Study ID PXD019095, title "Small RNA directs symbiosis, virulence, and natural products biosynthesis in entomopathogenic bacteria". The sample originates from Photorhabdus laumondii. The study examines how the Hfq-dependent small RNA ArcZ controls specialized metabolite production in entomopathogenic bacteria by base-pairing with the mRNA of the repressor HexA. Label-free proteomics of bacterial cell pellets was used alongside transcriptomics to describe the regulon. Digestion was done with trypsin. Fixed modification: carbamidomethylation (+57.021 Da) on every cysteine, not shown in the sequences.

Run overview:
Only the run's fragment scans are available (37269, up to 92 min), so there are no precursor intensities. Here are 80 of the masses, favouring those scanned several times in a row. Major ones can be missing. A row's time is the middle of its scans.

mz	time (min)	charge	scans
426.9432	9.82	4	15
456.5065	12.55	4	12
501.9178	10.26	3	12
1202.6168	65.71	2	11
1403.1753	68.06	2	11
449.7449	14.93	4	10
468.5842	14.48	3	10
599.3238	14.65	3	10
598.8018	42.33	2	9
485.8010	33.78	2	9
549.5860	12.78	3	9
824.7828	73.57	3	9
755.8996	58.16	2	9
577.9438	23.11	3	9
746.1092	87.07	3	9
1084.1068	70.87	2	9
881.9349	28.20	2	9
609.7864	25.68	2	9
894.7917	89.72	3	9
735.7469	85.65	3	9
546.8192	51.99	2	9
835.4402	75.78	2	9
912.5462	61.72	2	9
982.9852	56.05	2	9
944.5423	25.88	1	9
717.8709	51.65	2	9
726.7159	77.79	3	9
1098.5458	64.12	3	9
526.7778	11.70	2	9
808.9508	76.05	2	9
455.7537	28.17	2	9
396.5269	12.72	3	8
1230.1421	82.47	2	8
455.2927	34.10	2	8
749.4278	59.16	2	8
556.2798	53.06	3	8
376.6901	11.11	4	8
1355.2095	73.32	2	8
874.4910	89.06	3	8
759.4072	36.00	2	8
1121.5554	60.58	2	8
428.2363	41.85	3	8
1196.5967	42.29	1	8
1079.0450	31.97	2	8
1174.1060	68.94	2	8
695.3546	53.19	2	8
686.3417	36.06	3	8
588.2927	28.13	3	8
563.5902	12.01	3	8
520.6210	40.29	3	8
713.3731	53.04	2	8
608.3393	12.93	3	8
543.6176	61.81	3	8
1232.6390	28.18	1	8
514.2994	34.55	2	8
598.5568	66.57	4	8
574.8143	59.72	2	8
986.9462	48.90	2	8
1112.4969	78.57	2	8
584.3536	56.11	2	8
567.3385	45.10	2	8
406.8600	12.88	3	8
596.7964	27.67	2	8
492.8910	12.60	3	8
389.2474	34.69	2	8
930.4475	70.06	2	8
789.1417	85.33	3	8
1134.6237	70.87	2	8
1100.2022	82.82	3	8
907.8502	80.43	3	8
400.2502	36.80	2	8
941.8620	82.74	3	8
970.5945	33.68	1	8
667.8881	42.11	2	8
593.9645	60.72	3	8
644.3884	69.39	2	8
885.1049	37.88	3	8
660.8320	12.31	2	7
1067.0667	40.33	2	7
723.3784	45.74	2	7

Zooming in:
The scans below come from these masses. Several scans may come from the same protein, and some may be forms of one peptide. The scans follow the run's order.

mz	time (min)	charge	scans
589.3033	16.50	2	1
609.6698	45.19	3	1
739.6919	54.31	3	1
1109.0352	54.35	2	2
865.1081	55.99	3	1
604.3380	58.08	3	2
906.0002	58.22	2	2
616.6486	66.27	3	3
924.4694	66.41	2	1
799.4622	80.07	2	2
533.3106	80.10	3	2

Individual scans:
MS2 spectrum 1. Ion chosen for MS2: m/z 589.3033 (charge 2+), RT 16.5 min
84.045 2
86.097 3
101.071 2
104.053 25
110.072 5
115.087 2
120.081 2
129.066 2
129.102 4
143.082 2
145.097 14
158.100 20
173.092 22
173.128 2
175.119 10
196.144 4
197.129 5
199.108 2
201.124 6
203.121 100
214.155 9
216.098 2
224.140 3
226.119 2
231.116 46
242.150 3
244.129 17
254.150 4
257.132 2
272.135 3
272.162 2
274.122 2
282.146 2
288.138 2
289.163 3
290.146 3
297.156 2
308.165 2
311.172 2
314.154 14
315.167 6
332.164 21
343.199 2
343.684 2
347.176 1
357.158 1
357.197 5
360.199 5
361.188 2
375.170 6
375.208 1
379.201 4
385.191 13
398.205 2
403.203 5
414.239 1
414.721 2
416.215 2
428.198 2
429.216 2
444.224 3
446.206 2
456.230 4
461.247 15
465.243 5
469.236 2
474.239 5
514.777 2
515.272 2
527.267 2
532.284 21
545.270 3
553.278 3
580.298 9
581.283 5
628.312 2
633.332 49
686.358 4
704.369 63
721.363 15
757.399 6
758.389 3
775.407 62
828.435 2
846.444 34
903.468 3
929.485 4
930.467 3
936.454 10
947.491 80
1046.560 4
Suggested sequence: MVTAAATATANR
Reliability: 0.99
Not ruled out: none
Source protein: 3D-(3,5/4)-trihydroxycyclohexane-1,2-dione acylhydrolase (Decyclizing) (iolD, A0A6L9JGZ5)
Fragment matches: [(175.119, "y1"), (289.163, "y2"), (360.199, "y3"), (461.247, "y4"), (532.284, "y5"), (633.332, "y6"), (704.369, "y7"), (775.407, "y8"), (846.444, "y9"), (947.491, "y10"), (1046.560, "y11"), (231.116, "b2"), (332.164, "b3"), (403.203, "b4"), (474.239, "b5"), (545.270, "b6"), (272.135, "y2-NH3"), (444.224, "y4-NH3"), (308.165, "y6-H2O++"), (686.358, "y7-H2O"), (343.684, "y7-H2O++"), (757.399, "y8-H2O"), (379.201, "y8-H2O++"), (828.435, "y9-H2O"), (414.721, "y9-H2O++"), (929.485, "y10-H2O"), (930.467, "y10-NH3"), (465.243, "y10-H2O++"), (514.777, "y11-H2O++"), (314.154, "b3-H2O"), (385.191, "b4-H2O"), (456.230, "b5-H2O"), (527.267, "b6-H2O"), (628.312, "b7-H2O"), (203.121, "a2"), (375.208, "a4"), (580.298, "parent-H2O++"), (115.087, "internal AA-CO"), (143.082, "internal AA"), (145.097, "internal TA-CO"), (173.092, "internal TA"), (173.128, "internal VT-CO"), (201.124, "internal VT"), (226.119, "internal TAA-H2O"), (244.129, "internal TAA"), (254.150, "internal VTA-H2O"), (272.162, "internal VTA"), (315.167, "internal TAAA"), (343.199, "internal VTAA"), (104.053, "immonium M"), (515.272, "y11-H2O++ iso1"), (758.389, "y8-H2O iso1")]

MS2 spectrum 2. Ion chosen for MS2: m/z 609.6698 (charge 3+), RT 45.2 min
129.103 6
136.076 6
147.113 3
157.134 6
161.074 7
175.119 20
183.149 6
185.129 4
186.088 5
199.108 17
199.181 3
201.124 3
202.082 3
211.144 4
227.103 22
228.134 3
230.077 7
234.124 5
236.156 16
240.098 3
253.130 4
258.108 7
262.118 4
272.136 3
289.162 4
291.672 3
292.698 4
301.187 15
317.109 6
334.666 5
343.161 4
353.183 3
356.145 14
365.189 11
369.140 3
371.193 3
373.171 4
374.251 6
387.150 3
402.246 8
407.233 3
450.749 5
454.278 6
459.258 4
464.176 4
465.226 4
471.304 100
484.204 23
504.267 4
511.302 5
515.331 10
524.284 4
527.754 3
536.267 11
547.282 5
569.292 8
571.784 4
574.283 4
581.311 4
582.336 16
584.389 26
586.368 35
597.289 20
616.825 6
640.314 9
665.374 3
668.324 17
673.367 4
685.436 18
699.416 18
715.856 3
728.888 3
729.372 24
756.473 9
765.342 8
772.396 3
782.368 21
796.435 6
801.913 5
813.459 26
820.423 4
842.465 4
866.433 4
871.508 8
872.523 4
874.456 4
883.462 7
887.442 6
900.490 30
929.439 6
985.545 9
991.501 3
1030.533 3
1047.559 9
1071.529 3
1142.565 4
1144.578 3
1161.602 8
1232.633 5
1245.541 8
Suggested sequence: RPASVAM(+15.99)INDAVALINR
Reliability: 0.99
Not ruled out: none
Source protein: 3D-(3,5/4)-trihydroxycyclohexane-1,2-dione acylhydrolase (Decyclizing) (iolD, A0A6L9JGZ5)
Fragment matches: [(175.119, "y1"), (289.162, "y2"), (402.246, "y3"), (515.331, "y4"), (586.368, "y5"), (685.436, "y6"), (756.473, "y7"), (871.508, "y8"), (985.545, "y9"), (511.302, "b5"), (582.336, "b6"), (291.672, "b6++"), (729.372, "b7"), (365.189, "b7++"), (1071.529, "b10"), (536.267, "b10++"), (1142.565, "b11"), (571.784, "b11++"), (272.136, "y2-NH3"), (665.374, "b7-CH4SO"), (527.754, "b10-NH3++"), (343.161, "internal IND"), (872.523, "y8 iso1")]

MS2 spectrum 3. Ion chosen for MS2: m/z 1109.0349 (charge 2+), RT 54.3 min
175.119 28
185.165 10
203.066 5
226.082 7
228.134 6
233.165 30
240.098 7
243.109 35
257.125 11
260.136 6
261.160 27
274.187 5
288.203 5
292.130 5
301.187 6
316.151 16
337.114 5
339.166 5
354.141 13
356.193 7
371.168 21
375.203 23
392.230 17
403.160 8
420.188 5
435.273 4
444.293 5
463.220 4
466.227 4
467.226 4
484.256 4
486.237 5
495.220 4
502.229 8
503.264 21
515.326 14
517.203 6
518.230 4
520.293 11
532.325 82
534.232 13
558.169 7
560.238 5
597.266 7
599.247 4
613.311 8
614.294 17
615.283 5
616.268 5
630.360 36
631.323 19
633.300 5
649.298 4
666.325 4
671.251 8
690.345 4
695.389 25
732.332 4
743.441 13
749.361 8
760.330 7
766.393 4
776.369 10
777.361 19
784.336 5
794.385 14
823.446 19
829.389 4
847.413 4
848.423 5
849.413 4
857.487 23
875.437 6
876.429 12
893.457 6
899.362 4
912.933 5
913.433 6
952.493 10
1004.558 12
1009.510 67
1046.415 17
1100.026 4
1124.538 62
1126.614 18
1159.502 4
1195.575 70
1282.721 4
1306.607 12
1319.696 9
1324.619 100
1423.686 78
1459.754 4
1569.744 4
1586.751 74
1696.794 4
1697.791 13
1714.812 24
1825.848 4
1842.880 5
Suggested sequence: FLNQQYVEADGEQYPFIR
Reliability: 0.99
Not ruled out: none
Source protein: 3D-(3,5/4)-trihydroxycyclohexane-1,2-dione acylhydrolase (Decyclizing) (iolD, A0A6L9JGZ5)
Fragment matches: [(175.119, "y1"), (288.203, "y2"), (435.273, "y3"), (532.325, "y4"), (695.389, "y5"), (823.446, "y6"), (952.493, "y7"), (1009.510, "y8"), (1124.538, "y9"), (1195.575, "y10"), (1324.619, "y11"), (1423.686, "y12"), (1586.751, "y13"), (1714.812, "y14"), (1842.880, "y15"), (261.160, "b2"), (375.203, "b3"), (503.264, "b4"), (631.323, "b5"), (794.385, "b6"), (893.457, "b7"), (1306.607, "y11-H2O"), (1696.794, "y14-H2O"), (1697.791, "y14-NH3"), (1825.848, "y15-NH3"), (912.933, "y15-H2O++"), (913.433, "y15-NH3++"), (486.237, "b4-NH3"), (613.311, "b5-H2O"), (614.294, "b5-NH3"), (776.369, "b6-H2O"), (777.361, "b6-NH3"), (875.437, "b7-H2O"), (876.429, "b7-NH3"), (233.165, "a2"), (766.393, "a6"), (1100.026, "parent-H2O++"), (228.134, "internal LN"), (243.109, "internal NQ"), (257.125, "internal QQ"), (292.130, "internal QY"), (356.193, "internal LNQ"), (371.168, "internal NQQ"), (420.188, "internal QQY"), (463.220, "internal YVEA"), (484.256, "internal LNQQ"), (518.230, "internal EQYP"), (534.232, "internal NQQY")]

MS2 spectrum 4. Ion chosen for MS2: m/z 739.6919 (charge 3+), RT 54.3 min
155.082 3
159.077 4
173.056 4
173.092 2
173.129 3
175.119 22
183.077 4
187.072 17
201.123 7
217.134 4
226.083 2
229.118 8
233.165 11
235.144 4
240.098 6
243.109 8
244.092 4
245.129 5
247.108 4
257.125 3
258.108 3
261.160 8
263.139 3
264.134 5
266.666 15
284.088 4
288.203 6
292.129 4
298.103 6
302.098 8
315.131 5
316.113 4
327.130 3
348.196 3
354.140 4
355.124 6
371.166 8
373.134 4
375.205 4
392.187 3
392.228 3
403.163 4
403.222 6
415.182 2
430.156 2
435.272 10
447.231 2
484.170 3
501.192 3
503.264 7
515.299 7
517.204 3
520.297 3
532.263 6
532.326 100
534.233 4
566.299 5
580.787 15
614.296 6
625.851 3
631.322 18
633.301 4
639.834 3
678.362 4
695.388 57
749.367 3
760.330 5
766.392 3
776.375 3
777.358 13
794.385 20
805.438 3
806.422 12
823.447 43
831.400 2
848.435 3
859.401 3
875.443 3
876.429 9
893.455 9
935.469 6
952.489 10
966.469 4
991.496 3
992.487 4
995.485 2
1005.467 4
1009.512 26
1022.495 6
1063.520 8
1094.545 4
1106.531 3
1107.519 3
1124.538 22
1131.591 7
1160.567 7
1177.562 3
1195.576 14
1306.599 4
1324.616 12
The same neutral mass as scan 3, at another charge and at about the same time. Recurring here: that scan's y4, y5, y6, y7, y8, y9, y10 and y11.
Suggested sequence: FLNQQYVEADGEQYPFIR
Reliability: 0.99
Not ruled out: none
Source protein: 3D-(3,5/4)-trihydroxycyclohexane-1,2-dione acylhydrolase (Decyclizing) (iolD, A0A6L9JGZ5)
Fragment matches: [(175.119, "y1"), (288.203, "y2"), (435.272, "y3"), (532.326, "y4"), (266.666, "y4++"), (695.388, "y5"), (348.196, "y5++"), (823.447, "y6"), (952.489, "y7"), (1009.512, "y8"), (1124.538, "y9"), (1195.576, "y10"), (1324.616, "y11"), (261.160, "b2"), (375.205, "b3"), (503.264, "b4"), (631.322, "b5"), (794.385, "b6"), (893.455, "b7"), (1022.495, "b8"), (515.299, "y4-NH3"), (678.362, "y5-NH3"), (806.422, "y6-NH3"), (935.469, "y7-NH3"), (991.496, "y8-H2O"), (992.487, "y8-NH3"), (1106.531, "y9-H2O"), (1107.519, "y9-NH3"), (1177.562, "y10-H2O"), (1306.599, "y11-H2O"), (614.296, "b5-NH3"), (776.375, "b6-H2O"), (777.358, "b6-NH3"), (875.443, "b7-H2O"), (876.429, "b7-NH3"), (1005.467, "b8-NH3"), (233.165, "a2"), (766.392, "a6"), (159.077, "internal AD-CO"), (173.056, "internal DG"), (187.072, "internal AD"), (201.123, "internal VE-CO"), (217.134, "internal PF-CO"), (229.118, "internal VE"), (235.144, "internal YV-CO"), (240.098, "internal EQ-H2O"), (243.109, "internal NQ"), (244.092, "internal ADG"), (245.129, "internal PF"), (257.125, "internal QQ"), (258.108, "internal EQ"), (263.139, "internal YV"), (264.134, "internal QY-CO"), (284.088, "internal DGE-H2O"), (292.129, "internal QY"), (298.103, "internal EAD-H2O"), (302.098, "internal DGE"), (315.131, "internal GEQ"), (316.113, "internal EAD"), (371.166, "internal NQQ"), (373.134, "internal EADG"), (392.187, "internal YVE"), (415.182, "internal VEAD"), (430.156, "internal DGEQ"), (534.233, "internal NQQY")]

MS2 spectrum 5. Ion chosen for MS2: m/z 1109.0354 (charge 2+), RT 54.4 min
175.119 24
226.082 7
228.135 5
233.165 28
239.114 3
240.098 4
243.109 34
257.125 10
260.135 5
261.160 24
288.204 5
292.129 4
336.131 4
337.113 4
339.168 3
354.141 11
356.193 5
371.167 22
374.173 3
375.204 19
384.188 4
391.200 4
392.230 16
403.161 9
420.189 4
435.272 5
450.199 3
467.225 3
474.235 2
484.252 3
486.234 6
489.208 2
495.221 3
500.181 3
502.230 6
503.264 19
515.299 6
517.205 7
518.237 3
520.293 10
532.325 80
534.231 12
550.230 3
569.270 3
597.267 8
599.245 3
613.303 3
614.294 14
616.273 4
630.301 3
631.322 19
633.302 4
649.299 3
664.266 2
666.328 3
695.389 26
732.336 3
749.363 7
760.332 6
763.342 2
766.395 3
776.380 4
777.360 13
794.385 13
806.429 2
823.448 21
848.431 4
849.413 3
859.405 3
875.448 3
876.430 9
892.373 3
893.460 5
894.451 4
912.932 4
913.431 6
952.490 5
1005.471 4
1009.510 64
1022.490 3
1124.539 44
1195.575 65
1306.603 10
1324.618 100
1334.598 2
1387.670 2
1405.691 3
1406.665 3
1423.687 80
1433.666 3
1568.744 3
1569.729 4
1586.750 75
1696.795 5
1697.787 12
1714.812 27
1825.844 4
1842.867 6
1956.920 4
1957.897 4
Same precursor as scan 3 and at about the same time. The peaks in common include scan 3's y8, y9, y10, y11, y12, y13, y14 and y15.
Suggested sequence: FLNQQYVEADGEQYPFIR
Reliability: 0.99
Not ruled out: none
Source protein: 3D-(3,5/4)-trihydroxycyclohexane-1,2-dione acylhydrolase (Decyclizing) (iolD, A0A6L9JGZ5)
Fragment matches: [(175.119, "y1"), (288.204, "y2"), (435.272, "y3"), (532.325, "y4"), (695.389, "y5"), (823.448, "y6"), (952.490, "y7"), (1009.510, "y8"), (1124.539, "y9"), (1195.575, "y10"), (1324.618, "y11"), (1423.687, "y12"), (1586.750, "y13"), (1714.812, "y14"), (1842.867, "y15"), (1956.920, "y16"), (261.160, "b2"), (375.204, "b3"), (503.264, "b4"), (631.322, "b5"), (794.385, "b6"), (893.460, "b7"), (1022.490, "b8"), (515.299, "y4-NH3"), (1306.603, "y11-H2O"), (1406.665, "y12-NH3"), (1568.744, "y13-H2O"), (1569.729, "y13-NH3"), (1696.795, "y14-H2O"), (1697.787, "y14-NH3"), (1825.844, "y15-NH3"), (912.932, "y15-H2O++"), (913.431, "y15-NH3++"), (486.234, "b4-NH3"), (614.294, "b5-NH3"), (776.380, "b6-H2O"), (777.360, "b6-NH3"), (875.448, "b7-H2O"), (876.430, "b7-NH3"), (1005.471, "b8-NH3"), (233.165, "a2"), (766.395, "a6"), (228.135, "internal LN"), (243.109, "internal NQ"), (257.125, "internal QQ"), (292.129, "internal QY"), (356.193, "internal LNQ"), (371.167, "internal NQQ"), (391.200, "internal QYV"), (420.189, "internal QQY"), (484.252, "internal LNQQ"), (534.231, "internal NQQY"), (894.451, "b7 iso1"), (1957.897, "y16 iso1")]

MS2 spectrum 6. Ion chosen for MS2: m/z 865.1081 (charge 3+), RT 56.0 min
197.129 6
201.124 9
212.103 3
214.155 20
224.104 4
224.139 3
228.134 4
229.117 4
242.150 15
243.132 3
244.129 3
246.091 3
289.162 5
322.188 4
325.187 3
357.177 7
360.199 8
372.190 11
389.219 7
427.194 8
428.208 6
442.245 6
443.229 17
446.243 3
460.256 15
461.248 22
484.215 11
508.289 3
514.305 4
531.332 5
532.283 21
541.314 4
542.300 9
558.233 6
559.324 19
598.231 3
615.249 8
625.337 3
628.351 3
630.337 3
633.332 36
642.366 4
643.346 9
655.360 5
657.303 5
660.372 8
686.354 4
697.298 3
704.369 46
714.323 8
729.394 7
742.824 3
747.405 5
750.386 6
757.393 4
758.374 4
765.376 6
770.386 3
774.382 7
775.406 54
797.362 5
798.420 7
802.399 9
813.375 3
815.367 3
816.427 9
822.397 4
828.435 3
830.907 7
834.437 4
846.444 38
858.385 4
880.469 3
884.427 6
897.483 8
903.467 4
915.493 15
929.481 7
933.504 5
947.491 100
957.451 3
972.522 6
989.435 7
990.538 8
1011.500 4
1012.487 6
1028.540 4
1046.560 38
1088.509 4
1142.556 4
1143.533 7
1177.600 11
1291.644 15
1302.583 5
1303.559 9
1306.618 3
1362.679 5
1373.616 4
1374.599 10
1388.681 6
Compared with scan 1, the neutral mass is about 1415.71 Da heavier. Shared peaks include scan 1's y4, y5, y6, y7, y8, y9, y10 and y11.
Suggested sequence: QIFAVTSSVGPGSANMVTAAATATANR
Reliability: 0.99
Not ruled out: none
Source protein: 3D-(3,5/4)-trihydroxycyclohexane-1,2-dione acylhydrolase (Decyclizing) (iolD, A0A6L9JGZ5)
Fragment matches: [(289.162, "y2"), (360.199, "y3"), (461.248, "y4"), (532.283, "y5"), (633.332, "y6"), (704.369, "y7"), (775.406, "y8"), (846.444, "y9"), (947.491, "y10"), (1046.560, "y11"), (1177.600, "y12"), (1291.644, "y13"), (1362.679, "y14"), (802.399, "y17++"), (830.907, "y18++"), (242.150, "b2"), (389.219, "b3"), (460.256, "b4"), (559.324, "b5"), (660.372, "b6"), (747.405, "b7"), (834.437, "b8"), (933.504, "b9"), (686.354, "y7-H2O"), (757.393, "y8-H2O"), (758.374, "y8-NH3"), (828.435, "y9-H2O"), (929.481, "y10-H2O"), (1028.540, "y11-H2O"), (822.397, "y18-NH3++"), (224.139, "b2-H2O"), (372.190, "b3-NH3"), (442.245, "b4-H2O"), (443.229, "b4-NH3"), (541.314, "b5-H2O"), (542.300, "b5-NH3"), (642.366, "b6-H2O"), (643.346, "b6-NH3"), (729.394, "b7-H2O"), (816.427, "b8-H2O"), (915.493, "b9-H2O"), (972.522, "b10-H2O"), (214.155, "a2"), (531.332, "a5"), (201.124, "internal VT"), (212.103, "internal GPG"), (244.129, "internal SVG"), (246.091, "internal NM"), (427.194, "internal PGSAN"), (558.233, "internal PGSANM")]

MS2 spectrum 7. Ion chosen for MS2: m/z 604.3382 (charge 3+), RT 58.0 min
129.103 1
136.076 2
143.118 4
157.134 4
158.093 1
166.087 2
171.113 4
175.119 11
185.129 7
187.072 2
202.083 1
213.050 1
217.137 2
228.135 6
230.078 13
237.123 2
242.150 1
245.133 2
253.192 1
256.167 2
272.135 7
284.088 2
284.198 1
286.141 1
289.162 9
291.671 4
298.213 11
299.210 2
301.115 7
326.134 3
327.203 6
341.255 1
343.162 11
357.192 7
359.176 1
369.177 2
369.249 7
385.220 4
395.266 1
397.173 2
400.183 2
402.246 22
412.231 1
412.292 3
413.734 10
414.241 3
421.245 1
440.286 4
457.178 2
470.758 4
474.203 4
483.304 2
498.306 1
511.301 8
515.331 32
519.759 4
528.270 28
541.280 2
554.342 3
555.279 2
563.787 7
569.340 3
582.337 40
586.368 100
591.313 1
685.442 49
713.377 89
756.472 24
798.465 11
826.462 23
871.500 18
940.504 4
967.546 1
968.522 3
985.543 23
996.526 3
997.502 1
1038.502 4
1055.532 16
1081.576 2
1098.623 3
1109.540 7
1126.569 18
Relative to scan 2, this peptide measures about 15.99 Da lighter. The peaks in common include that scan's y2, y3, y4, y5, y6, y7, y8 and y9. Moved by the same mass, divided by the ion's charge: that scan's b7 to 713.377, b7++ to 357.192, b10 to 1055.532, b10++ to 528.270, b11 to 1126.569.
Suggested sequence: RPASVAMINDAVALINR
Reliability: 0.99
Not ruled out: none
Source protein: 3D-(3,5/4)-trihydroxycyclohexane-1,2-dione acylhydrolase (Decyclizing) (iolD, A0A6L9JGZ5)
Fragment matches: [(175.119, "y1"), (289.162, "y2"), (402.246, "y3"), (515.331, "y4"), (586.368, "y5"), (685.442, "y6"), (756.472, "y7"), (871.500, "y8"), (985.543, "y9"), (1098.623, "y10"), (412.231, "b4"), (511.301, "b5"), (582.337, "b6"), (291.671, "b6++"), (713.377, "b7"), (357.192, "b7++"), (826.462, "b8"), (413.734, "b8++"), (940.504, "b9"), (470.758, "b9++"), (1055.532, "b10"), (528.270, "b10++"), (1126.569, "b11"), (563.787, "b11++"), (158.093, "y1-NH3"), (272.135, "y2-NH3"), (385.220, "y3-NH3"), (498.306, "y4-NH3"), (569.340, "y5-NH3"), (968.522, "y9-NH3"), (1038.502, "b10-NH3"), (519.759, "b10-NH3++"), (1109.540, "b11-NH3"), (555.279, "b11-NH3++"), (483.304, "a5"), (554.342, "a6"), (798.465, "a8"), (143.118, "internal VA-CO"), (157.134, "internal AL-CO"), (171.113, "internal VA"), (185.129, "internal AL"), (187.072, "internal DA"), (202.083, "internal ND-CO"), (217.137, "internal MI-CO"), (228.135, "internal IN"), (230.078, "internal ND"), (242.150, "internal AVA"), (245.133, "internal MI"), (284.198, "internal VAL"), (286.141, "internal DAV"), (298.213, "internal ALI"), (301.115, "internal NDA"), (343.162, "internal IND"), (359.176, "internal MIN"), (400.183, "internal NDAV"), (474.203, "internal MIND"), (414.241, "b8++ iso1")]

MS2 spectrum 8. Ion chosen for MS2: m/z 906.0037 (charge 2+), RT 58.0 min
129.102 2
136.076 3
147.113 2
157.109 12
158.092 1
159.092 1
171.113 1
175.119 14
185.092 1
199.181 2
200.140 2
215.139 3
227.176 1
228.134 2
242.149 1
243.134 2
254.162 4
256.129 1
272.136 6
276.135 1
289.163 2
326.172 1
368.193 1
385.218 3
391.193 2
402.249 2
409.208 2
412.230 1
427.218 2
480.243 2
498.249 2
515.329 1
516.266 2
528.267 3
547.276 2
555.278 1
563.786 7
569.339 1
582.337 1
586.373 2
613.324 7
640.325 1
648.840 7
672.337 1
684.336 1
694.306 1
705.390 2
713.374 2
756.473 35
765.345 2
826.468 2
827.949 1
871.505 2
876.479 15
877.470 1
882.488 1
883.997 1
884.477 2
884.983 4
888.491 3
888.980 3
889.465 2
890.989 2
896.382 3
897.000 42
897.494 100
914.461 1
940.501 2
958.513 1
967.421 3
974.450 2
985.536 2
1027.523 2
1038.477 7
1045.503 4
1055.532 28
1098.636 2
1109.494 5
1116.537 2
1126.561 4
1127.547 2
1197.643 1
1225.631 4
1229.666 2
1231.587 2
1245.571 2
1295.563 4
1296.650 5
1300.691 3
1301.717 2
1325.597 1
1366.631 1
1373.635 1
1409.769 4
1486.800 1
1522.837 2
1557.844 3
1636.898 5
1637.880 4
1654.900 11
The same neutral mass as scan 7, at another charge and at about the same time. Shared peaks include that scan's y2, y3, y4, y5, y7, y8, y9 and y10.
Suggested sequence: RPASVAMINDAVALINR
Reliability: 0.99
Not ruled out: none
Source protein: 3D-(3,5/4)-trihydroxycyclohexane-1,2-dione acylhydrolase (Decyclizing) (iolD, A0A6L9JGZ5)
Fragment matches: [(175.119, "y1"), (289.163, "y2"), (402.249, "y3"), (515.329, "y4"), (586.373, "y5"), (756.473, "y7"), (871.505, "y8"), (985.536, "y9"), (1098.636, "y10"), (1229.666, "y11"), (1300.691, "y12"), (1486.800, "y14"), (1557.844, "y15"), (1654.900, "y16"), (827.949, "y16++"), (254.162, "b2"), (412.230, "b4"), (582.337, "b6"), (713.374, "b7"), (826.468, "b8"), (940.501, "b9"), (1055.532, "b10"), (528.267, "b10++"), (1126.561, "b11"), (563.786, "b11++"), (1225.631, "b12"), (613.324, "b12++"), (1296.650, "b13"), (648.840, "b13++"), (1409.769, "b14"), (705.390, "b14++"), (1522.837, "b15"), (1636.898, "b16"), (157.109, "y1-H2O"), (158.092, "y1-NH3"), (272.136, "y2-NH3"), (385.218, "y3-NH3"), (569.339, "y5-NH3"), (1637.880, "y16-NH3"), (555.278, "b11-NH3++"), (640.325, "b13-NH3++"), (1027.523, "a10"), (1197.643, "a12"), (897.000, "parent-H2O++"), (897.494, "parent-NH3++"), (171.113, "internal VA"), (199.181, "internal LI-CO"), (200.140, "internal IN-CO"), (227.176, "internal LI"), (228.134, "internal IN"), (242.149, "internal AVA"), (256.129, "internal PAS"), (1127.547, "b11 iso1")]

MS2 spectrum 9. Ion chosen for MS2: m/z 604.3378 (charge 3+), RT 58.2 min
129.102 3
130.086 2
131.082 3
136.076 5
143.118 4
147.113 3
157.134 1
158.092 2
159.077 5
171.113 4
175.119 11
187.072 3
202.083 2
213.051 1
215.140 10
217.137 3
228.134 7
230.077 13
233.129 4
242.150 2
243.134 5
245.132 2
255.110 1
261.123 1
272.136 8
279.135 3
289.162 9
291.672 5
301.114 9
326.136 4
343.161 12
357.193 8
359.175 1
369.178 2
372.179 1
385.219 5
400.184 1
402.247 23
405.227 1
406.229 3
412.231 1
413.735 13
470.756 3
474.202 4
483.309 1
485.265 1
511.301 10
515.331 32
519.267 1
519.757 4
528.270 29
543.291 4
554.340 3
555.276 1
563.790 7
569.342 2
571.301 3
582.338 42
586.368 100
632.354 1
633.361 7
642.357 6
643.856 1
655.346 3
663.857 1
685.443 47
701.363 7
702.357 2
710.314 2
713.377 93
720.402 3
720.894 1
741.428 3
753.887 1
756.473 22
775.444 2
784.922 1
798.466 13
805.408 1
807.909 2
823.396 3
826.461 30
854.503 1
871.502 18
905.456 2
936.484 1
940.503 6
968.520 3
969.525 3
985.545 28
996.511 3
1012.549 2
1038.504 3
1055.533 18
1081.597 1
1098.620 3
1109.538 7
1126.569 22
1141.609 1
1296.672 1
The same precursor as scan 7 and at about the same time. Shared peaks include scan 7's y3, y4, y5, y6, y7, y8, y9 and y10.
Suggested sequence: RPASVAMINDAVALINR
Reliability: 0.99
Not ruled out: none
Source protein: 3D-(3,5/4)-trihydroxycyclohexane-1,2-dione acylhydrolase (Decyclizing) (iolD, A0A6L9JGZ5)
Fragment matches: [(175.119, "y1"), (289.162, "y2"), (402.247, "y3"), (515.331, "y4"), (586.368, "y5"), (685.443, "y6"), (756.473, "y7"), (871.502, "y8"), (985.545, "y9"), (1098.620, "y10"), (412.231, "b4"), (511.301, "b5"), (582.338, "b6"), (291.672, "b6++"), (713.377, "b7"), (357.193, "b7++"), (826.461, "b8"), (413.735, "b8++"), (940.503, "b9"), (470.756, "b9++"), (1055.533, "b10"), (528.270, "b10++"), (1126.569, "b11"), (563.790, "b11++"), (1296.672, "b13"), (158.092, "y1-NH3"), (272.136, "y2-NH3"), (385.219, "y3-NH3"), (569.342, "y5-NH3"), (968.520, "y9-NH3"), (1081.597, "y10-NH3"), (1038.504, "b10-NH3"), (519.267, "b10-H2O++"), (519.757, "b10-NH3++"), (1109.538, "b11-NH3"), (555.276, "b11-NH3++"), (483.309, "a5"), (554.340, "a6"), (798.466, "a8"), (131.082, "internal AS-CO"), (143.118, "internal VA-CO"), (159.077, "internal AS"), (171.113, "internal VA"), (187.072, "internal DA"), (202.083, "internal ND-CO"), (217.137, "internal MI-CO"), (228.134, "internal IN"), (230.077, "internal ND"), (242.150, "internal AVA"), (245.132, "internal MI"), (301.114, "internal NDA"), (343.161, "internal IND"), (359.175, "internal MIN"), (400.184, "internal NDAV"), (474.202, "internal MIND"), (969.525, "y9-NH3 iso1")]

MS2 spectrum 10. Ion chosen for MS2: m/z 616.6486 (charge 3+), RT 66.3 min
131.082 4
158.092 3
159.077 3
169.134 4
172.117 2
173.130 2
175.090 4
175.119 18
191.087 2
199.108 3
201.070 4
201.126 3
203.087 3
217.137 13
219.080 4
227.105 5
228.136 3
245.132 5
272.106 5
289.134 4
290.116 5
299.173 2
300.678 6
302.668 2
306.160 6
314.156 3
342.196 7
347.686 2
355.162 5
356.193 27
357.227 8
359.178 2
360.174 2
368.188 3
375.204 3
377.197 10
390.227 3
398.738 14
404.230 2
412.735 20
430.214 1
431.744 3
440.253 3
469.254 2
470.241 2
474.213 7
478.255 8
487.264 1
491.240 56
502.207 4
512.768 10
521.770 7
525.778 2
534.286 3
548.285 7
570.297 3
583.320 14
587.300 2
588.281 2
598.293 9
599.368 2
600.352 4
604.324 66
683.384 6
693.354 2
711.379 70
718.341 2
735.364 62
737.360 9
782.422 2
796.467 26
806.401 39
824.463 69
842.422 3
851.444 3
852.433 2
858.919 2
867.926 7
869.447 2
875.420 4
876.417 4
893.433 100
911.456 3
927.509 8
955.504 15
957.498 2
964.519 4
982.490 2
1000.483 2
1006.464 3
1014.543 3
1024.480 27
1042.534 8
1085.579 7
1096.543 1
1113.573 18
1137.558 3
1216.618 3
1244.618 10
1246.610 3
Suggested sequence: ISRPEQLMSAMINAMR
Reliability: 0.99
Not ruled out: none
Source protein: 3D-(3,5/4)-trihydroxycyclohexane-1,2-dione acylhydrolase (Decyclizing) (iolD, A0A6L9JGZ5)
Fragment matches: [(175.119, "y1"), (306.160, "y2"), (377.197, "y3"), (491.240, "y4"), (604.324, "y5"), (302.668, "y5++"), (735.364, "y6"), (368.188, "y6++"), (806.401, "y7"), (893.433, "y8"), (1024.480, "y9"), (1137.558, "y10"), (867.926, "y15++"), (201.126, "b2"), (357.227, "b3"), (583.320, "b5"), (711.379, "b6"), (356.193, "b6++"), (824.463, "b7"), (412.735, "b7++"), (955.504, "b8"), (478.255, "b8++"), (1042.534, "b9"), (521.770, "b9++"), (1113.573, "b10"), (1244.618, "b11"), (158.092, "y1-NH3"), (289.134, "y2-NH3"), (360.174, "y3-NH3"), (474.213, "y4-NH3"), (587.300, "y5-NH3"), (718.341, "y6-NH3"), (875.420, "y8-H2O"), (1006.464, "y9-H2O"), (737.360, "y13-H2O++"), (858.919, "y15-H2O++"), (469.254, "b8-H2O++"), (512.768, "b9-H2O++"), (1096.543, "b10-NH3"), (548.285, "b10-H2O++"), (173.130, "a2"), (683.384, "a6"), (796.467, "a7"), (927.509, "a8"), (1014.543, "a9"), (1085.579, "a10"), (1216.618, "a11"), (131.082, "internal SA-CO"), (159.077, "internal SA"), (175.090, "internal AM-CO"), (191.087, "internal MS-CO"), (199.108, "internal PE-CO"), (201.070, "internal MS-H2O"), (203.087, "internal AM"), (217.137, "internal LM-CO"), (219.080, "internal MS"), (227.105, "internal PE"), (228.136, "internal IN"), (245.132, "internal LM"), (272.106, "internal MSA-H2O"), (290.116, "internal MSA"), (299.173, "internal INA"), (355.162, "internal PEQ"), (359.178, "internal MIN"), (430.214, "internal AMIN"), (470.241, "internal SRPE"), (876.417, "y8-H2O iso1")]

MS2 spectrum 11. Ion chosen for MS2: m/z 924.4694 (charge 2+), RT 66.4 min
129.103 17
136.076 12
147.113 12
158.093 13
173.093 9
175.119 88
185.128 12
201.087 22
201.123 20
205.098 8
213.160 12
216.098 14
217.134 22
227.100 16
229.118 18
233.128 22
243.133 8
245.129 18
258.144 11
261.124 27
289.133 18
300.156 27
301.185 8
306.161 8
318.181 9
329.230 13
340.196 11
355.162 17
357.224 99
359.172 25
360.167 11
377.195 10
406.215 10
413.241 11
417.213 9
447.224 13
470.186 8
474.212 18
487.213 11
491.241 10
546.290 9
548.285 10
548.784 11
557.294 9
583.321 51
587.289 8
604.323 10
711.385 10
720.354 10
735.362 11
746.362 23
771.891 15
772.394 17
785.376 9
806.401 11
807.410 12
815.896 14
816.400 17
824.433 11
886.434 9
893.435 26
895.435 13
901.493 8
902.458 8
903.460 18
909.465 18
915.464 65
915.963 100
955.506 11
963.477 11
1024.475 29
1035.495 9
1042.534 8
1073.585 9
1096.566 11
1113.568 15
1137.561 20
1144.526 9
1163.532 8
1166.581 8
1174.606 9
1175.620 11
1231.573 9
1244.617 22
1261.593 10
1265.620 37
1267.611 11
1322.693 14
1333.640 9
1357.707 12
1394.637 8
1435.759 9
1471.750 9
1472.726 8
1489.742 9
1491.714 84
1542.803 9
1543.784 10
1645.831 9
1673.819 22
Same neutral mass as scan 10, at another charge and at about the same time. Shared peaks include scan 10's y3, y4, y5, y6, y7, y8, y9 and y10.
Suggested sequence: ISRPEQLMSAMINAMR
Reliability: 0.99
Not ruled out: none
Source protein: 3D-(3,5/4)-trihydroxycyclohexane-1,2-dione acylhydrolase (Decyclizing) (iolD, A0A6L9JGZ5)
Fragment matches: [(175.119, "y1"), (306.161, "y2"), (377.195, "y3"), (491.241, "y4"), (604.323, "y5"), (735.362, "y6"), (806.401, "y7"), (893.435, "y8"), (447.224, "y8++"), (1024.475, "y9"), (1137.561, "y10"), (1265.620, "y11"), (1491.714, "y13"), (746.362, "y13++"), (201.123, "b2"), (357.224, "b3"), (583.321, "b5"), (711.385, "b6"), (955.506, "b8"), (1042.534, "b9"), (1113.568, "b10"), (557.294, "b10++"), (1244.617, "b11"), (1357.707, "b12"), (1471.750, "b13"), (771.891, "b14++"), (1673.819, "b15"), (158.093, "y1-NH3"), (289.133, "y2-NH3"), (360.167, "y3-NH3"), (474.212, "y4-NH3"), (815.896, "y14-NH3++"), (340.196, "b3-NH3"), (548.285, "b10-H2O++"), (548.784, "b10-NH3++"), (329.230, "a3"), (1645.831, "a15"), (915.464, "parent-H2O++"), (915.963, "parent-NH3++"), (217.134, "internal LM-CO"), (227.100, "internal PE"), (245.129, "internal LM"), (355.162, "internal PEQ"), (359.172, "internal MIN"), (772.394, "b14++ iso1"), (816.400, "y14-NH3++ iso1")]

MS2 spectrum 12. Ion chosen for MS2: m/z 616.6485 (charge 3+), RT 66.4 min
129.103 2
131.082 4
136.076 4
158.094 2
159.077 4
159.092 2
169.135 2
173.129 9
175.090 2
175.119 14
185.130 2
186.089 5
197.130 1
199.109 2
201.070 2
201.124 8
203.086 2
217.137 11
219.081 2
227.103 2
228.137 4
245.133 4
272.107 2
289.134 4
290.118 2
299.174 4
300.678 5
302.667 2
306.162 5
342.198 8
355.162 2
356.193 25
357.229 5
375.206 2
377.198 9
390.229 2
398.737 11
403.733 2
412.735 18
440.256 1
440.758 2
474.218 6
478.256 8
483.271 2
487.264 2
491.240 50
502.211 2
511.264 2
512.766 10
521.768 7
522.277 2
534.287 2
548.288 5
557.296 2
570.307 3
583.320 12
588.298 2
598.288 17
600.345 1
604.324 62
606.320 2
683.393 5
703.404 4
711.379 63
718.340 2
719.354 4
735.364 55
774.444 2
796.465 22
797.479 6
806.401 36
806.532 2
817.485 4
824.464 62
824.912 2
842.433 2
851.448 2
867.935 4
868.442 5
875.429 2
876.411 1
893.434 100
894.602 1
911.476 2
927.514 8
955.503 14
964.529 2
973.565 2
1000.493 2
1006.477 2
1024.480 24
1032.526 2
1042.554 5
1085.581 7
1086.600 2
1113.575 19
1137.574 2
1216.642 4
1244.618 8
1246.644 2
Same precursor as scan 10 and at about the same time. Recurring here: scan 10's y4, y5, y5++, y6, y7, y8, y9 and y15++.
Suggested sequence: ISRPEQLMSAMINAMR
Reliability: 0.99
Not ruled out: none
Source protein: 3D-(3,5/4)-trihydroxycyclohexane-1,2-dione acylhydrolase (Decyclizing) (iolD, A0A6L9JGZ5)
Fragment matches: [(175.119, "y1"), (306.162, "y2"), (377.198, "y3"), (491.240, "y4"), (604.324, "y5"), (302.667, "y5++"), (735.364, "y6"), (806.401, "y7"), (893.434, "y8"), (1024.480, "y9"), (867.935, "y15++"), (201.124, "b2"), (357.229, "b3"), (583.320, "b5"), (711.379, "b6"), (356.193, "b6++"), (824.464, "b7"), (412.735, "b7++"), (955.503, "b8"), (478.256, "b8++"), (521.768, "b9++"), (1113.575, "b10"), (557.296, "b10++"), (1244.618, "b11"), (158.094, "y1-NH3"), (289.134, "y2-NH3"), (474.218, "y4-NH3"), (718.340, "y6-NH3"), (875.429, "y8-H2O"), (876.411, "y8-NH3"), (1006.477, "y9-H2O"), (403.733, "b7-H2O++"), (512.766, "b9-H2O++"), (548.288, "b10-H2O++"), (173.129, "a2"), (683.393, "a6"), (796.465, "a7"), (927.514, "a8"), (1085.581, "a10"), (131.082, "internal SA-CO"), (159.077, "internal SA"), (175.090, "internal AM-CO"), (186.089, "internal NA"), (199.109, "internal PE-CO"), (201.070, "internal MS-H2O"), (203.086, "internal AM"), (217.137, "internal LM-CO"), (219.081, "internal MS"), (227.103, "internal PE"), (228.137, "internal IN"), (245.133, "internal LM"), (272.107, "internal MSA-H2O"), (290.118, "internal MSA"), (299.174, "internal INA"), (355.162, "internal PEQ"), (511.264, "internal RPEQ"), (522.277, "b9++ iso1"), (797.479, "a7 iso1"), (868.442, "y15++ iso1"), (1086.600, "a10 iso1")]

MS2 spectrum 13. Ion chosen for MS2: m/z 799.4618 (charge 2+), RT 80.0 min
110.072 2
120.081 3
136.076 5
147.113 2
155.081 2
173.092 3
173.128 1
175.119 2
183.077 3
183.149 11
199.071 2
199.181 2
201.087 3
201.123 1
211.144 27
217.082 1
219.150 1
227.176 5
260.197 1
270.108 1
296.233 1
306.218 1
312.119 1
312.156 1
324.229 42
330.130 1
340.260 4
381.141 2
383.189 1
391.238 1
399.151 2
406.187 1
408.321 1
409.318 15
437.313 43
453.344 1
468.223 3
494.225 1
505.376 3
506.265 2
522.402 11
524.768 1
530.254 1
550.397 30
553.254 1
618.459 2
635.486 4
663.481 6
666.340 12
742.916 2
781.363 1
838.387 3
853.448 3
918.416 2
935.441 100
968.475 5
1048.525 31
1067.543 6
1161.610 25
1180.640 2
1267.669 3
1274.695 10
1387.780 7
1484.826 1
Suggested sequence: IPLLLLPGDLFACR
Reliability: 0.99
Not ruled out: none
Source protein: 3D-(3,5/4)-trihydroxycyclohexane-1,2-dione acylhydrolase (Decyclizing) (iolD, A0A6L9JGZ5)
Fragment matches: [(175.119, "y1"), (406.187, "y3"), (553.254, "y4"), (666.340, "y5"), (781.363, "y6"), (838.387, "y7"), (935.441, "y8"), (468.223, "y8++"), (1048.525, "y9"), (524.768, "y9++"), (1161.610, "y10"), (1274.695, "y11"), (1387.780, "y12"), (1484.826, "y13"), (742.916, "y13++"), (211.144, "b2"), (324.229, "b3"), (437.313, "b4"), (550.397, "b5"), (663.481, "b6"), (918.416, "y8-NH3"), (306.218, "b3-H2O"), (183.149, "a2"), (296.233, "a3"), (409.318, "a4"), (522.402, "a5"), (635.486, "a6"), (155.081, "internal PG"), (199.181, "internal LL-CO"), (227.176, "internal LL"), (270.108, "internal PGD"), (340.260, "internal LLL"), (383.189, "internal LPGD"), (453.344, "internal LLLL"), (530.254, "internal PGDLF"), (120.081, "immonium F")]

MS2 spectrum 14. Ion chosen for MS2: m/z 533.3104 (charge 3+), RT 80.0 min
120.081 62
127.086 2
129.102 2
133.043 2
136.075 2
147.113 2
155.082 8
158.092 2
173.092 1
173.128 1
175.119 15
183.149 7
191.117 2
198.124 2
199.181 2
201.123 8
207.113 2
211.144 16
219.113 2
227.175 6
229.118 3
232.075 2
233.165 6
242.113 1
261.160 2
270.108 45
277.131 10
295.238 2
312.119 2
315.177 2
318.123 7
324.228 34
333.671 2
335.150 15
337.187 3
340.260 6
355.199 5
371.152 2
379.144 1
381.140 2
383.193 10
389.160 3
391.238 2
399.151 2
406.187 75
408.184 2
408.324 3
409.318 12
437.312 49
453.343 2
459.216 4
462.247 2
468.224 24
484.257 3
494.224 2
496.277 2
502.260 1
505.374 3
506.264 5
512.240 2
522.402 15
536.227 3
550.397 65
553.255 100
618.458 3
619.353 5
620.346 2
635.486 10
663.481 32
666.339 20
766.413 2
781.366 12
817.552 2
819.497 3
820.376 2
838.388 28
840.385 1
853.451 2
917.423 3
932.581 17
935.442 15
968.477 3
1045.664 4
The same neutral mass as scan 13, at another charge and at about the same time. Shared peaks include scan 13's y1, y3, y4, y5, y6, y7, y8 and y8++.
Suggested sequence: IPLLLLPGDLFACR
Reliability: 0.99
Not ruled out: none
Source protein: 3D-(3,5/4)-trihydroxycyclohexane-1,2-dione acylhydrolase (Decyclizing) (iolD, A0A6L9JGZ5)
Fragment matches: [(175.119, "y1"), (335.150, "y2"), (406.187, "y3"), (553.255, "y4"), (277.131, "y4++"), (666.339, "y5"), (333.671, "y5++"), (781.366, "y6"), (838.388, "y7"), (935.442, "y8"), (468.224, "y8++"), (211.144, "b2"), (324.228, "b3"), (437.312, "b4"), (550.397, "b5"), (663.481, "b6"), (817.552, "b8"), (932.581, "b9"), (1045.664, "b10"), (158.092, "y1-NH3"), (318.123, "y2-NH3"), (389.160, "y3-NH3"), (536.227, "y4-NH3"), (820.376, "y7-H2O"), (917.423, "y8-H2O"), (459.216, "y8-H2O++"), (183.149, "a2"), (409.318, "a4"), (522.402, "a5"), (635.486, "a6"), (127.086, "internal PG-CO"), (155.082, "internal PG"), (191.117, "internal FA-CO"), (199.181, "internal LL-CO"), (201.123, "internal DL-CO"), (219.113, "internal FA"), (227.175, "internal LL"), (229.118, "internal DL"), (232.075, "internal AC"), (233.165, "internal LF-CO"), (261.160, "internal LF"), (270.108, "internal PGD"), (340.260, "internal LLL"), (379.144, "internal FAC"), (383.193, "internal LPGD"), (453.343, "internal LLLL"), (120.081, "immonium F"), (133.043, "immonium C(cam)")]

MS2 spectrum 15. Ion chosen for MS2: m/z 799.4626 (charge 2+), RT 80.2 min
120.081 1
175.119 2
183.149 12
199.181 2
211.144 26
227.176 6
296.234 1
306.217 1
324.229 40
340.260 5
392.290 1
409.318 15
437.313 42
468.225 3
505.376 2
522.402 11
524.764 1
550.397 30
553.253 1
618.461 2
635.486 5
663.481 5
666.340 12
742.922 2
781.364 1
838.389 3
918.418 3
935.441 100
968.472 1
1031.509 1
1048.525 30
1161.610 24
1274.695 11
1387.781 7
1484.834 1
Same neutral mass as scan 14, in a different charge state and at about the same time. Recurring here: that scan's b6, y1, y4, y5, y6, y7, y8 and y8++.
Suggested sequence: IPLLLLPGDLFACR
Reliability: 0.99
Not ruled out: none
Source protein: 3D-(3,5/4)-trihydroxycyclohexane-1,2-dione acylhydrolase (Decyclizing) (iolD, A0A6L9JGZ5)
Fragment matches: [(175.119, "y1"), (553.253, "y4"), (666.340, "y5"), (781.364, "y6"), (838.389, "y7"), (935.441, "y8"), (468.225, "y8++"), (1048.525, "y9"), (524.764, "y9++"), (1161.610, "y10"), (1274.695, "y11"), (1387.781, "y12"), (1484.834, "y13"), (742.922, "y13++"), (211.144, "b2"), (324.229, "b3"), (437.313, "b4"), (550.397, "b5"), (663.481, "b6"), (918.418, "y8-NH3"), (306.217, "b3-H2O"), (183.149, "a2"), (296.234, "a3"), (409.318, "a4"), (522.402, "a5"), (635.486, "a6"), (199.181, "internal LL-CO"), (227.176, "internal LL"), (340.260, "internal LLL"), (120.081, "immonium F")]

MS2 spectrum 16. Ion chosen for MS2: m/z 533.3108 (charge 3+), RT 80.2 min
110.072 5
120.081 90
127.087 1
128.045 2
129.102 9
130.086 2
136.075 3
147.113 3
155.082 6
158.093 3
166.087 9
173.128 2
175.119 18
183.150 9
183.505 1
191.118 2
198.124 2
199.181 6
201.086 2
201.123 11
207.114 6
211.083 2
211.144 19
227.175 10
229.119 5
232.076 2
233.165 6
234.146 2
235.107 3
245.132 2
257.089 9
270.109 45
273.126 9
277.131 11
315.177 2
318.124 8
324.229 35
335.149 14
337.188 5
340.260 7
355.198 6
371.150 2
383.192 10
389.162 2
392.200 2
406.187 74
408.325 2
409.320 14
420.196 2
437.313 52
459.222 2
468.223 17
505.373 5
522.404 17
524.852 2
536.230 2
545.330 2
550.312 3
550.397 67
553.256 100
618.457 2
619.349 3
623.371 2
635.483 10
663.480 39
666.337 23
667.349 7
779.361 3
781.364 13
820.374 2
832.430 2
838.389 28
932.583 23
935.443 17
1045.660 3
Same neutral mass as scan 15, in a different charge state and at about the same time. Shared peaks include that scan's b6, y1, y4, y5, y6, y7, y8 and y8++.
Suggested sequence: IPLLLLPGDLFACR
Reliability: 0.99
Not ruled out: none
Source protein: 3D-(3,5/4)-trihydroxycyclohexane-1,2-dione acylhydrolase (Decyclizing) (iolD, A0A6L9JGZ5)
Fragment matches: [(175.119, "y1"), (335.149, "y2"), (406.187, "y3"), (553.256, "y4"), (277.131, "y4++"), (666.337, "y5"), (781.364, "y6"), (838.389, "y7"), (935.443, "y8"), (468.223, "y8++"), (211.144, "b2"), (324.229, "b3"), (437.313, "b4"), (550.397, "b5"), (663.480, "b6"), (932.583, "b9"), (1045.660, "b10"), (158.093, "y1-NH3"), (318.124, "y2-NH3"), (389.162, "y3-NH3"), (536.230, "y4-NH3"), (820.374, "y7-H2O"), (459.222, "y8-H2O++"), (183.150, "a2"), (409.320, "a4"), (522.404, "a5"), (635.483, "a6"), (127.087, "internal PG-CO"), (155.082, "internal PG"), (199.181, "internal LL-CO"), (201.123, "internal DL-CO"), (227.175, "internal LL"), (229.119, "internal DL"), (232.076, "internal AC"), (270.109, "internal PGD"), (340.260, "internal LLL"), (383.192, "internal LPGD"), (120.081, "immonium F"), (667.349, "y5 iso1")]

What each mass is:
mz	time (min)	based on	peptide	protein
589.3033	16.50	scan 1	MVTAAATATANR	iolD
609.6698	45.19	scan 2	RPASVAM(+15.99)INDAVALINR	iolD
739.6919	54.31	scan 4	FLNQQYVEADGEQYPFIR	iolD
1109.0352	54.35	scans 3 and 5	FLNQQYVEADGEQYPFIR	iolD
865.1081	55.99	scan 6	QIFAVTSSVGPGSANMVTAAATATANR	iolD
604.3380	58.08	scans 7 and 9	RPASVAMINDAVALINR	iolD
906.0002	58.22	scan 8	RPASVAMINDAVALINR	iolD
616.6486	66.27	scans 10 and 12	ISRPEQLMSAMINAMR	iolD
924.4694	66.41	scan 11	ISRPEQLMSAMINAMR	iolD
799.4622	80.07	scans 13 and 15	IPLLLLPGDLFACR	iolD
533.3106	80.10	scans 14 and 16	IPLLLLPGDLFACR	iolD

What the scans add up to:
- Scans 1, 2, 3, 4, 5, 6, 7, 8, 9, 10, 11, 12, 13, 14, 15 and 16: 6 peptides of 3D-(3,5/4)-trihydroxycyclohexane-1,2-dione acylhydrolase (Decyclizing) (iolD, A0A6L9JGZ5). These scans cover residues 20-37, 88-128, 161-176 and 217-233 of its 649 residues.